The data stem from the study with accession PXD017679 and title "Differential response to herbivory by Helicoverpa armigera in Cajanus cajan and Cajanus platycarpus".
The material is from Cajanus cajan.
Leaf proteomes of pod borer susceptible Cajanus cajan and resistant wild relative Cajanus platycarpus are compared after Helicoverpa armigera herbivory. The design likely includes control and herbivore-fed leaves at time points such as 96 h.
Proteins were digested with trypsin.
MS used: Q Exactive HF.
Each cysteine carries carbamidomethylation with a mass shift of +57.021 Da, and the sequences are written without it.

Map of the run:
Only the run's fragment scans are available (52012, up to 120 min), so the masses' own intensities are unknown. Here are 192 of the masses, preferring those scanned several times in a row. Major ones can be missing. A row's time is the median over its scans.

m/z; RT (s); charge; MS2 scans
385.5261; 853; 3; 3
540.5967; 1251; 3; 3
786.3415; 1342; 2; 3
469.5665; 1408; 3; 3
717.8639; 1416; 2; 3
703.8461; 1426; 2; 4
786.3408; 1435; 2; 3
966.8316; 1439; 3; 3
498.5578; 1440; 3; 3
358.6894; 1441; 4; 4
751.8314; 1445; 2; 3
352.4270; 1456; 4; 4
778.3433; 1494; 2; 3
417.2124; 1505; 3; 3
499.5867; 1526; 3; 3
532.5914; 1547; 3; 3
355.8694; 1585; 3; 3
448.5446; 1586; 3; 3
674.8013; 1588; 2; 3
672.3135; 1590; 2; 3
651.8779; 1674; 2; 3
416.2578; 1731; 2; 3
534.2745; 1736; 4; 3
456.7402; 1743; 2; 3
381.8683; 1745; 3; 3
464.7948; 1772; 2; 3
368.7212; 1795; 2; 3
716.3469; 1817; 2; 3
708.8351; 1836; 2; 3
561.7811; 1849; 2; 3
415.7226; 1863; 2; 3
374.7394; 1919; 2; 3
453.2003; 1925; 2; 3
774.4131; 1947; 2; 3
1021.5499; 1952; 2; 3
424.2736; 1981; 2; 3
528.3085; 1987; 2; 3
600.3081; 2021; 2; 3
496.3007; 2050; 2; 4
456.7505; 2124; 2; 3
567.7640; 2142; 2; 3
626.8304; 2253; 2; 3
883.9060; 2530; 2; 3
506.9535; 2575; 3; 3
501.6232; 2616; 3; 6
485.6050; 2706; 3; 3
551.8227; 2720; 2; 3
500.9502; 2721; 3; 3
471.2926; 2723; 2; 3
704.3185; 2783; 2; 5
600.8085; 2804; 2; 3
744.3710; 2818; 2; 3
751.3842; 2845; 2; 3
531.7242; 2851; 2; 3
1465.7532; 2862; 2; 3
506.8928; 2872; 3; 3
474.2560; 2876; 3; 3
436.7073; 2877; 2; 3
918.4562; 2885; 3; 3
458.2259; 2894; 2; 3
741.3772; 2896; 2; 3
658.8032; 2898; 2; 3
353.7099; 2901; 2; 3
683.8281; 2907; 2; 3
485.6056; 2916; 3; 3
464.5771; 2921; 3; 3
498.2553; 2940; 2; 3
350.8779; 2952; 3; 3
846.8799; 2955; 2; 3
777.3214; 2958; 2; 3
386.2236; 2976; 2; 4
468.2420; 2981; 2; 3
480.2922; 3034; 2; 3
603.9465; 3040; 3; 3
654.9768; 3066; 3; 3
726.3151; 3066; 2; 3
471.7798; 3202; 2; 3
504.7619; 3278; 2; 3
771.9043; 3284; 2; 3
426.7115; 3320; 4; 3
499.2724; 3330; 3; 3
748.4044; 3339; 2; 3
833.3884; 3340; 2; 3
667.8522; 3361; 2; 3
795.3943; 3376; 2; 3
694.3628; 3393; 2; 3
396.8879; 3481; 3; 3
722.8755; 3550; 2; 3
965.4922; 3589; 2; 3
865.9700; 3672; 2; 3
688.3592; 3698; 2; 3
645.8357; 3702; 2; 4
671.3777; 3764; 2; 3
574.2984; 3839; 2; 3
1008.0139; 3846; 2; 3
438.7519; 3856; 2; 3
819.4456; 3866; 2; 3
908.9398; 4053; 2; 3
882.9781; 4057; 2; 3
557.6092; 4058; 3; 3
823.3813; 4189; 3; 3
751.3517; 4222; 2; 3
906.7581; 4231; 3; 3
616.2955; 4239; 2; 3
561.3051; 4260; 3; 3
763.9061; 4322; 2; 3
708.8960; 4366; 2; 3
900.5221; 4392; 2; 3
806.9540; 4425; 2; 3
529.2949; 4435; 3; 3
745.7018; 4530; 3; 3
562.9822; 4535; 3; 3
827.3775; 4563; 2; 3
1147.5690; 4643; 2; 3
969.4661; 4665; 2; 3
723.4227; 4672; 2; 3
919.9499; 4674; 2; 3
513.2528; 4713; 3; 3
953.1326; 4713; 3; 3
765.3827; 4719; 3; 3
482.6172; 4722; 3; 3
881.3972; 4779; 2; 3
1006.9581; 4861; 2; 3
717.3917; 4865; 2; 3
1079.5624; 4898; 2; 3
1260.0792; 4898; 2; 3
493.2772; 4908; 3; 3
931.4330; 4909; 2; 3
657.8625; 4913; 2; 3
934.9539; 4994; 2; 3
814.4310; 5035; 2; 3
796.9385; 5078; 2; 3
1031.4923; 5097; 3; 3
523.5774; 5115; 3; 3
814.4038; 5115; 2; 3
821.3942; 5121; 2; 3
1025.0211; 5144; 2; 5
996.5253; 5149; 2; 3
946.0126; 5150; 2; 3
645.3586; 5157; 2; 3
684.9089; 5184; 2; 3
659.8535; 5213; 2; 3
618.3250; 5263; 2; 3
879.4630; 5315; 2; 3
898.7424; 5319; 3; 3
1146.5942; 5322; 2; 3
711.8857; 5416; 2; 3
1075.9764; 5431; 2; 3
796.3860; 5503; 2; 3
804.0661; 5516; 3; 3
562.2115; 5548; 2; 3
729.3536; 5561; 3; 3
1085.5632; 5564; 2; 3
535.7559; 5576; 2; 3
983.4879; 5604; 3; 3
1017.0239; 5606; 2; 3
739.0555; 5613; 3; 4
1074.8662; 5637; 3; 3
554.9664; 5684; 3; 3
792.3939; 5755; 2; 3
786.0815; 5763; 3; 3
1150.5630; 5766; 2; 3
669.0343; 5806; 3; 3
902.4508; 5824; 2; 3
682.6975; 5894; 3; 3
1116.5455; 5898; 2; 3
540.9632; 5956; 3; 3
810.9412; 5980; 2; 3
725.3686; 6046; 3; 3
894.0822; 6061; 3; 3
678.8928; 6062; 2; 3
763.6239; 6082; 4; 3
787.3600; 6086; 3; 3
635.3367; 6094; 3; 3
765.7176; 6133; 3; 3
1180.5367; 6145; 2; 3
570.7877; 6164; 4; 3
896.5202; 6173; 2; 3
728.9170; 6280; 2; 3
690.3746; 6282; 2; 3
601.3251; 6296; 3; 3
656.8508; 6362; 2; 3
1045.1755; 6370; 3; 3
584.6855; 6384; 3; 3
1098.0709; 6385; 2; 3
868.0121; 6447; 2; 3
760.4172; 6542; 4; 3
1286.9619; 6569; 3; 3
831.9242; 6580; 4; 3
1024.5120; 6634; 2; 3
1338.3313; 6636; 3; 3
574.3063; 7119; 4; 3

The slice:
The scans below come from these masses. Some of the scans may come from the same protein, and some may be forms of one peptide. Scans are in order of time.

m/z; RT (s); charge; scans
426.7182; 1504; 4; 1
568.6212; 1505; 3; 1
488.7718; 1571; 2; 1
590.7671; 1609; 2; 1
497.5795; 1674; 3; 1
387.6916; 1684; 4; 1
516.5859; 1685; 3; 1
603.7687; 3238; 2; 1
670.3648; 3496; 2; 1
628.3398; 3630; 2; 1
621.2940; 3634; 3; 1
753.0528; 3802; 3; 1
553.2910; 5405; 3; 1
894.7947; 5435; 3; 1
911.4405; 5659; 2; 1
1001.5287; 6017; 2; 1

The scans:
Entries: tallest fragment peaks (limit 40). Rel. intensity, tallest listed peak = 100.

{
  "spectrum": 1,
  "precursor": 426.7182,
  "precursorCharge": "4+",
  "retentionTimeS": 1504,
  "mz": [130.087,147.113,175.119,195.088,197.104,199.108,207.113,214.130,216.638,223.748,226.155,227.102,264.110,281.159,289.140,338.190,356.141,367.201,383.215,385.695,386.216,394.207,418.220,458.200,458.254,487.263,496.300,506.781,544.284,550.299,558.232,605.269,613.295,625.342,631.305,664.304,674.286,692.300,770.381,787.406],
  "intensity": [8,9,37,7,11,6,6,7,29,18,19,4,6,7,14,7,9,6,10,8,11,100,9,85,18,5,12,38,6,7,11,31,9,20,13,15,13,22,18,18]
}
Marked peaks:
  175.119 y1
  216.638 y3++
  281.159 y4++
  787.406 y6
  394.207 y6++
  458.254 y7++
  506.781 y8++
  338.190 y8+++
  550.299 y9++
  367.201 y9+++
  214.130 b2
  458.200 b4
  605.269 b5
  692.300 b6
  544.284 y4-NH3
  770.381 y6-NH3
  385.695 y6-NH3++
  197.104 b2-NH3
  674.286 b6-H2O
  664.304 a6
  199.108 internal PE-CO
  226.155 internal PK
  227.102 internal PE
  613.295 internal PEETR
Match: GREDFSPKPEETRR
How sure: 99%
From: Uncharacterized protein (KK1_004254, A0A151ST65)

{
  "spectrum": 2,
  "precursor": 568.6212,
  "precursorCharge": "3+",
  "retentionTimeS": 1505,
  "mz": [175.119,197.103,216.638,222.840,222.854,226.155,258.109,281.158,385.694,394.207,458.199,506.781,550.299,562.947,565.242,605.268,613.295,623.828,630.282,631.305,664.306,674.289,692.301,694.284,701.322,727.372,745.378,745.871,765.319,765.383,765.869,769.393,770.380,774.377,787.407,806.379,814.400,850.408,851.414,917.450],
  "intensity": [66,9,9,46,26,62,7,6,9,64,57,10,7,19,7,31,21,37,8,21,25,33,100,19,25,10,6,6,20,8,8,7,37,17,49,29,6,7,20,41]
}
The same neutral mass as scan 1, at another charge and at about the same time. Shared peaks include that scan's b6, y1, y3++, y4++, y6, y6++, y8++ and y9++.
Marked peaks:
  175.119 y1
  216.638 y3++
  281.158 y4++
  787.407 y6
  394.207 y6++
  506.781 y8++
  550.299 y9++
  623.828 y10++
  745.871 y12++
  458.199 b4
  605.268 b5
  692.301 b6
  917.450 b8
  769.393 y6-H2O
  770.380 y6-NH3
  385.694 y6-NH3++
  197.103 b2-NH3
  674.289 b6-H2O
  664.306 a6
  562.947 p-NH3+++
  226.155 internal PK
  613.295 internal PEETR
Match: GREDFSPKPEETRR
How sure: 99%
From: Uncharacterized protein (KK1_004254, A0A151ST65)
Likely also present: EGALAEENM(ox)R (2+, m/z 568.26): b3 258.109, y4 565.242, y5 694.284, y6 765.319

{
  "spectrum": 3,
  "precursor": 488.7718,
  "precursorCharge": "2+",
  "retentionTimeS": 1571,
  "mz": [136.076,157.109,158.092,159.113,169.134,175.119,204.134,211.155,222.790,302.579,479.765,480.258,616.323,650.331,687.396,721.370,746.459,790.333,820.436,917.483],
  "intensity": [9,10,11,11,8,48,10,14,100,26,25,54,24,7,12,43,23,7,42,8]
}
Marked peaks:
  175.119 y1
  650.331 y6
  721.370 y7
  820.436 y8
  616.323 b6
  157.109 y1-H2O
  158.092 y1-NH3
  479.765 p-H2O++
  480.258 p-NH3++
Match: RVAAMSVSR
How sure: 95%
From: RNA helicase (KK1_030791, A0A151RYH4)

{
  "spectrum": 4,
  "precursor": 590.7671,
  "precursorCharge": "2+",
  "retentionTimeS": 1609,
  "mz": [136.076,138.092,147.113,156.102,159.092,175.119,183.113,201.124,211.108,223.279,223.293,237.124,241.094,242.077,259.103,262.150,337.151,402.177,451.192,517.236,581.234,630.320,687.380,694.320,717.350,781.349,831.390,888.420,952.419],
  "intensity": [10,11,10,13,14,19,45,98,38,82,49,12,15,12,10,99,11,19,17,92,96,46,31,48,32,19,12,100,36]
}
Marked peaks:
  175.119 y1
  262.150 y2
  581.234 y5
  694.320 y6
  781.349 y7
  952.419 y9
  630.320 y6-CH4SO
  717.350 y7-CH4SO
  831.390 y8-CH4SO
  888.420 y9-CH4SO
  517.236 y10-H2O++
  211.108 b2-H2O
  201.124 a2
  241.094 internal GNS-H2O
  259.103 internal GNS
Match: EVGNSLGM(ox)DSR
How sure: 98%
From: Uncharacterized protein (KK1_004254, A0A151ST65)

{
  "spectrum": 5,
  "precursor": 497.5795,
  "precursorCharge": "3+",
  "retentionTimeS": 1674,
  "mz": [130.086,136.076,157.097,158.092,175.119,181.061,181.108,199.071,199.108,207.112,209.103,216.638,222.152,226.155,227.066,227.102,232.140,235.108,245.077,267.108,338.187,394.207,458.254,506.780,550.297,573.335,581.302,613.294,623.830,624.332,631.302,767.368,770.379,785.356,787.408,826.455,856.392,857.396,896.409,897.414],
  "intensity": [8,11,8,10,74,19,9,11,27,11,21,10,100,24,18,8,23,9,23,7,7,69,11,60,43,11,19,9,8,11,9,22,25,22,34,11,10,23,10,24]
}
Compared with scan 2, this peptide measures about 213.13 Da lighter. Shared peaks include that scan's y1, y3++, y6, y6++, y8++, y9++ and y10++. Shifted by that mass: scan 2's b4 to 245.077 (b2 here).
Marked peaks:
  175.119 y1
  216.638 y3++
  787.408 y6
  394.207 y6++
  458.254 y7++
  506.780 y8++
  550.297 y9++
  623.830 y10++
  245.077 b2
  158.092 y1-NH3
  770.379 y6-NH3
  227.066 b2-H2O
  199.108 internal PE-CO
  207.112 internal FS-CO
  226.155 internal PK
  227.102 internal PE
  235.108 internal FS
  613.294 internal PEETR
  624.332 y10++ M+1
Match: EDFSPKPEETRR
How sure: 99%
From: Uncharacterized protein (KK1_004254, A0A151ST65)

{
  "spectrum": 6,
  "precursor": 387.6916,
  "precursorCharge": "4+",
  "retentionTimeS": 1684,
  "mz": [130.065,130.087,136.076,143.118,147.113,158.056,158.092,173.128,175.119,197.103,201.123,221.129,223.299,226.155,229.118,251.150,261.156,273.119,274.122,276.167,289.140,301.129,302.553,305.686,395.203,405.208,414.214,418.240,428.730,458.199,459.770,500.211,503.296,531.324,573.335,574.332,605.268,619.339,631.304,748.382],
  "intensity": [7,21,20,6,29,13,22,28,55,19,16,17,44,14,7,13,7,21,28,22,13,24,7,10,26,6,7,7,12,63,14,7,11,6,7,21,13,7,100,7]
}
Relative to scan 2, this peptide measures about 156.10 Da lighter. Shared peaks include scan 2's b4, b5 and y1. Shifted by that mass, divided by the ion's charge: scan 2's y6 to 631.304 (y5 here), y8++ to 428.730 (y7++ here).
Marked peaks:
  175.119 y1
  276.167 y2
  405.208 y3
  631.304 y5
  428.730 y7++
  458.199 b4
  605.268 b5
  158.092 y1-NH3
  197.103 b2-NH3
  226.155 internal PK
Match: GREDFSPKPEETR
How sure: 99%
From: Uncharacterized protein (KK1_004254, A0A151ST65)

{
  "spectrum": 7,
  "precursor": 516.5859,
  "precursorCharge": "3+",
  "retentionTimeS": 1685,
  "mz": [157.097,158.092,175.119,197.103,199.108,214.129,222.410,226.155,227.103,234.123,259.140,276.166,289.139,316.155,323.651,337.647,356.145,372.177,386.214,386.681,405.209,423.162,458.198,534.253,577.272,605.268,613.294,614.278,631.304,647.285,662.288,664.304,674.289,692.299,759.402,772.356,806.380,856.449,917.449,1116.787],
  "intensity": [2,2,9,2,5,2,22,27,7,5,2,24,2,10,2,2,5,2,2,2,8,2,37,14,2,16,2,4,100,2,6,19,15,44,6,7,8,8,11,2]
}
The same neutral mass as scan 6, in a different charge state and at about the same time. Shared peaks include that scan's b4, b5, y1, y2, y3 and y5.
Marked peaks:
  175.119 y1
  276.166 y2
  405.209 y3
  534.253 y4
  631.304 y5
  316.155 y5++
  759.402 y6
  856.449 y7
  214.129 b2
  458.198 b4
  605.268 b5
  692.299 b6
  917.449 b8
  158.092 y1-NH3
  259.140 y2-NH3
  613.294 y5-H2O
  614.278 y5-NH3
  197.103 b2-NH3
  674.289 b6-H2O
  337.647 b6-H2O++
  577.272 a5
  664.304 a6
  199.108 internal PE-CO
  226.155 internal PK
  227.103 internal PE
  356.145 internal PEE
Match: GREDFSPKPEETR
How sure: 99%
From: Uncharacterized protein (KK1_004254, A0A151ST65)

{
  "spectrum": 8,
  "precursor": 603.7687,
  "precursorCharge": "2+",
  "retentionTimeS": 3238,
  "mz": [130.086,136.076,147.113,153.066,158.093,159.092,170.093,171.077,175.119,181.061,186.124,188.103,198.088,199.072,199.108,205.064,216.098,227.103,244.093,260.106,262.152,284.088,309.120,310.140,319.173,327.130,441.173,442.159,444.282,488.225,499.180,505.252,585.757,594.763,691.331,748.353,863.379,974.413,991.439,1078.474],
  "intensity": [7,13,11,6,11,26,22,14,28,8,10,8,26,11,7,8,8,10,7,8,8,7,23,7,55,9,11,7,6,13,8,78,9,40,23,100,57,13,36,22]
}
Marked peaks:
  175.119 y1
  262.152 y2
  319.173 y3
  505.252 y4
  691.331 y5
  748.353 y6
  863.379 y7
  991.439 y8
  1078.474 y9
  216.098 b2
  158.093 y1-NH3
  488.225 y4-NH3
  974.413 y8-NH3
  198.088 b2-H2O
  199.072 b2-NH3
  327.130 b3-NH3
  441.173 b4-H2O
  442.159 b4-NH3
  499.180 b5-NH3
  188.103 a2
  594.763 p-H2O++
  244.093 internal QD
  159.092 immonium W
Match: QSQDGWWGSR
How sure: 99%
From: Uncharacterized protein (KK1_004254, A0A151ST65)

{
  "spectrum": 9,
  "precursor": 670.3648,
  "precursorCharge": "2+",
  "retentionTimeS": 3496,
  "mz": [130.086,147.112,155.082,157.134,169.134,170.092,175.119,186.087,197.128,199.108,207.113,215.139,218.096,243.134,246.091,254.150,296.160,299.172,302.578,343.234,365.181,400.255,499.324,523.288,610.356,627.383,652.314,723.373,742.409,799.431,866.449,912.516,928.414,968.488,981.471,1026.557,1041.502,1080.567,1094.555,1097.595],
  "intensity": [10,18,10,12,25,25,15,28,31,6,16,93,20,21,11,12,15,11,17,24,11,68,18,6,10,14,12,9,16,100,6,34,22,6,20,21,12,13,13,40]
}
Marked peaks:
  147.112 y1
  343.234 y3
  400.255 y4
  499.324 y5
  627.383 y6
  742.409 y7
  799.431 y8
  912.516 y9
  1026.557 y10
  1097.595 y11
  243.134 b2
  1094.555 b11
  130.086 y1-NH3
  610.356 y6-NH3
  1080.567 y11-NH3
  296.160 b3-H2O
  523.288 b5-H2O
  215.139 a2
  155.082 internal GP
  169.134 internal PV-CO
  186.087 internal AN
  197.128 internal PV
  254.150 internal VGP
  299.172 internal IAN
Match: EIANLGDQVGPVK
How sure: 99%
From: RNA helicase (KK1_030791, A0A151RYH4)

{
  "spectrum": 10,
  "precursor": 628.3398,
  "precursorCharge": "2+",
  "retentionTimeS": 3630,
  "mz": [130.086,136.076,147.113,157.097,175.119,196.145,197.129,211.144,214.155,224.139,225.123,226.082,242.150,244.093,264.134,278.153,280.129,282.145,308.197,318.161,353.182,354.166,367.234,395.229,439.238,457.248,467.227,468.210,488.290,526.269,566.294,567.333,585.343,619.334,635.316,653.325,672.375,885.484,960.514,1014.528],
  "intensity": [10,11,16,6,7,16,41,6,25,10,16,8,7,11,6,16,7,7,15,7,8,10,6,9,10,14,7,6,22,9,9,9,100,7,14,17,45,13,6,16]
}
Marked peaks:
  147.113 y1
  278.153 y2
  488.290 y4
  585.343 y5
  672.375 y6
  885.484 y8
  1014.528 y9
  242.150 b2
  130.086 y1-NH3
  224.139 b2-H2O
  225.123 b2-NH3
  353.182 b3-H2O
  354.166 b3-NH3
  467.227 b4-H2O
  468.210 b4-NH3
  566.294 b5-H2O
  653.325 b6-H2O
  960.514 b9-H2O
  214.155 a2
  619.334 p-H2O++
  211.144 internal PI
  226.082 internal EN-H2O
  244.093 internal EN
  264.134 internal SPP-H2O
  282.145 internal SPP
  308.197 internal PPI
  395.229 internal SPPI
  439.238 internal PPIM
Match: QLENVSPPIMK
How sure: 99%
From: Uncharacterized protein (KK1_004254, A0A151ST65)

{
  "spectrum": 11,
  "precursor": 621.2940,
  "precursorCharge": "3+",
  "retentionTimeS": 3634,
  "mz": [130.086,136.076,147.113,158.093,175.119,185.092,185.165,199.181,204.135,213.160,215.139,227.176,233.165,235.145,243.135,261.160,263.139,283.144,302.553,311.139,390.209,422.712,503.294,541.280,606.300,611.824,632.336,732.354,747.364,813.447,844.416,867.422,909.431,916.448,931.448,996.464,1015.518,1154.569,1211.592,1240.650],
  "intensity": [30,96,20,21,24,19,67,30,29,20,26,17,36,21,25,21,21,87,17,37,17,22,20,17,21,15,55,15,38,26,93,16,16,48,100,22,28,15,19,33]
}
Marked peaks: no assignments
Match: no peptide assigned

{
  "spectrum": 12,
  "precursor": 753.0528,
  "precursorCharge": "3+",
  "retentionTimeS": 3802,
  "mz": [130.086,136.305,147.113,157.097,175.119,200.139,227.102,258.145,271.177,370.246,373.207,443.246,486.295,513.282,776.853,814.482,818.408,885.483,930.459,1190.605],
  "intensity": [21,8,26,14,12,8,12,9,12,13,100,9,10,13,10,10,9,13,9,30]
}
Marked peaks: no assignments
Match: no reliable match

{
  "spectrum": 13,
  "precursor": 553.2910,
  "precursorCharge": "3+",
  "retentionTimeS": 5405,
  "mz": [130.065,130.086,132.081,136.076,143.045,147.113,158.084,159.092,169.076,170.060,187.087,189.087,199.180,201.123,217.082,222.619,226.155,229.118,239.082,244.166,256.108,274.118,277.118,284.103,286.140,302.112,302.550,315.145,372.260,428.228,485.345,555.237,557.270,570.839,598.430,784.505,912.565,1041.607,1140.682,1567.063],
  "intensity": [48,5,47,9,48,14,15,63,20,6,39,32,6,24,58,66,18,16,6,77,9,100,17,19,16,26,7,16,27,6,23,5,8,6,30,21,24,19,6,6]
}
Marked peaks:
  147.113 y1
  244.166 y2
  372.260 y3
  485.345 y4
  598.430 y5
  784.505 y6
  912.565 y8
  1041.607 y9
  1140.682 y10
  570.839 y10++
  302.112 b2
  130.086 y1-NH3
  226.155 y2-H2O
  284.103 b2-H2O
  274.118 a2
  189.087 internal SE-CO
  201.123 internal EV-CO
  217.082 internal SE
  229.118 internal EV
  286.140 internal VEG
  315.145 internal GAW
  428.228 internal GAWI
  159.092 immonium W
Match: DWSEVEGAWILKPK
How sure: 99%
From: Uncharacterized protein (KK1_004254, A0A151ST65)

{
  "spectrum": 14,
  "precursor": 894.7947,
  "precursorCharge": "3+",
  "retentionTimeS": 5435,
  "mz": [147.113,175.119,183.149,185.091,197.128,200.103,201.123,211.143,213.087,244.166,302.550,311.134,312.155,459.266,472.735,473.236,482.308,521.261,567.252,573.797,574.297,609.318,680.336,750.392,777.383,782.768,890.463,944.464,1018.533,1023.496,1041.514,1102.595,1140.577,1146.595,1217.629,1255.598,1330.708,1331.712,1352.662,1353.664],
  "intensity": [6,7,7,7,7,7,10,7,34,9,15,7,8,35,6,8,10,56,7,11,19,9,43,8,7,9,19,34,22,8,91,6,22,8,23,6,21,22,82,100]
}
Marked peaks:
  175.119 y1
  459.266 y4
  574.297 y5
  944.464 y9
  472.735 y9++
  1041.514 y10
  521.261 y10++
  1140.577 y11
  1255.598 y12
  1352.662 y13
  201.123 b2
  567.252 b6
  680.336 b7
  777.383 b8
  890.463 b9
  1018.533 b10
  1146.595 b11
  573.797 b11++
  1217.629 b12
  609.318 b12++
  1330.708 b13
  1023.496 y10-H2O
  183.149 internal LP-CO
  185.091 internal PD-CO
  197.128 internal VP
  200.103 internal QA
  211.143 internal LP
  213.087 internal PD
  312.155 internal PDV
  1331.712 b13 M+1
  1353.664 y13 M+1
Match: LSGDHGLPLQQALPDVPPAMADAVNR
How sure: 99%
From: Uncharacterized protein (KK1_004254, A0A151ST65)

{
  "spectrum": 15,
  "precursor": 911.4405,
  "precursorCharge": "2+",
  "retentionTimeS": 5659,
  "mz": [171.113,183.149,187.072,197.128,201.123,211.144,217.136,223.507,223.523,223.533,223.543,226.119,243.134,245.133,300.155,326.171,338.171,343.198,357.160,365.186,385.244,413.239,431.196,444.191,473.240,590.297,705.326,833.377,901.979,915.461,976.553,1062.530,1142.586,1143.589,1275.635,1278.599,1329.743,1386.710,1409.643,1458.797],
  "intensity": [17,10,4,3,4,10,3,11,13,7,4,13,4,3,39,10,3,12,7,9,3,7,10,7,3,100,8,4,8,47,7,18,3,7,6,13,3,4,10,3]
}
Marked peaks:
  365.186 y3
  590.297 y5
  705.326 y6
  915.461 y8
  1062.530 y9
  1278.599 y11
  1409.643 y12
  171.113 b2
  300.155 b3
  413.239 b4
  385.244 a4
  183.149 internal PL-CO
  187.072 internal GE
  211.144 internal PL
  217.136 internal IM-CO
  226.119 internal PQ
  243.134 internal EI
  245.133 internal IM
  326.171 internal PLD
  357.160 internal PQM
  431.196 internal GEIM
  444.191 internal PQMS
  473.240 internal FPLD
Match: LGEIMSEFPLDPQMSK
How sure: 99%
From: RNA helicase (KK1_030791, A0A151RYH4)

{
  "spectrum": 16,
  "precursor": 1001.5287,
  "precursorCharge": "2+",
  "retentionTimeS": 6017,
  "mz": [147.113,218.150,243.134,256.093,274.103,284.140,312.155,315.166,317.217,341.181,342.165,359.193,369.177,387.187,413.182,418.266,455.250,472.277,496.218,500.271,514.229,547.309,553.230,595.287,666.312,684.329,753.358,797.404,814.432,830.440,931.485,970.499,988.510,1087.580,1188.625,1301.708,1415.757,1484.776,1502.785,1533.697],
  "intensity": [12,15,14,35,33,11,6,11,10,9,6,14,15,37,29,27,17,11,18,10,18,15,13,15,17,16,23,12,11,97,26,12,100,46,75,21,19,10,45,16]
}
Marked peaks:
  147.113 y1
  218.150 y2
  317.217 y3
  418.266 y4
  547.309 y5
  830.440 y7
  931.485 y8
  988.510 y9
  1087.580 y10
  1188.625 y11
  1301.708 y12
  1415.757 y13
  1502.785 y14
  274.103 b3
  387.187 b4
  500.271 b5
  814.432 b8
  970.499 y9-H2O
  1484.776 y14-H2O
  256.093 b3-H2O
  369.177 b4-H2O
  797.404 b8-NH3
  359.193 a4
  472.277 a5
  243.134 internal EL
  284.140 internal PW
  315.166 internal LSN
  413.182 internal PWE
  514.229 internal TPWE
Match: GSELLSNLTVGTPWETVAK
How sure: 99%
From: Uncharacterized protein (KK1_004254, A0A151ST65)

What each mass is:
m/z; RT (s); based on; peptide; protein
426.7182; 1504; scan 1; GREDFSPKPEETRR; Uncharacterized protein (A0A151ST65)
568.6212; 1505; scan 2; GREDFSPKPEETRR; Uncharacterized protein (A0A151ST65)
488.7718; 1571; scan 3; RVAAMSVSR; RNA helicase (A0A151RYH4)
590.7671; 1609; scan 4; EVGNSLGM(ox)DSR; Uncharacterized protein (A0A151ST65)
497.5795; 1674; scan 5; EDFSPKPEETRR; Uncharacterized protein (A0A151ST65)
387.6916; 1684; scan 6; GREDFSPKPEETR; Uncharacterized protein (A0A151ST65)
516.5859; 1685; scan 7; GREDFSPKPEETR; Uncharacterized protein (A0A151ST65)
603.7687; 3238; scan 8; QSQDGWWGSR; Uncharacterized protein (A0A151ST65)
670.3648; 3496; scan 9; EIANLGDQVGPVK; RNA helicase (A0A151RYH4)
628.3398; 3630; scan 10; QLENVSPPIMK; Uncharacterized protein (A0A151ST65)
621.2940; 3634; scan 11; no label; -
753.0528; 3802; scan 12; no label; -
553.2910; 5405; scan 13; DWSEVEGAWILKPK; Uncharacterized protein (A0A151ST65)
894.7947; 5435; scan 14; LSGDHGLPLQQALPDVPPAMADAVNR; Uncharacterized protein (A0A151ST65)
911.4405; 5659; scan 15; LGEIMSEFPLDPQMSK; RNA helicase (A0A151RYH4)
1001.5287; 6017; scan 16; GSELLSNLTVGTPWETVAK; Uncharacterized protein (A0A151ST65)

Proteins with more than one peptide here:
- Scans 1, 2, 4, 5, 6, 7, 8, 10, 13, 14 and 16: 9 peptides of Uncharacterized protein (KK1_004254, A0A151ST65). These scans cover residues 78-101, 254-264, 283-296 and 344-399 of its 431 residues.
- Scans 3, 9 and 15: 3 peptides of RNA helicase (KK1_030791, A0A151RYH4). These scans cover residues 121-129, 297-309 and 443-458 of its 683 residues.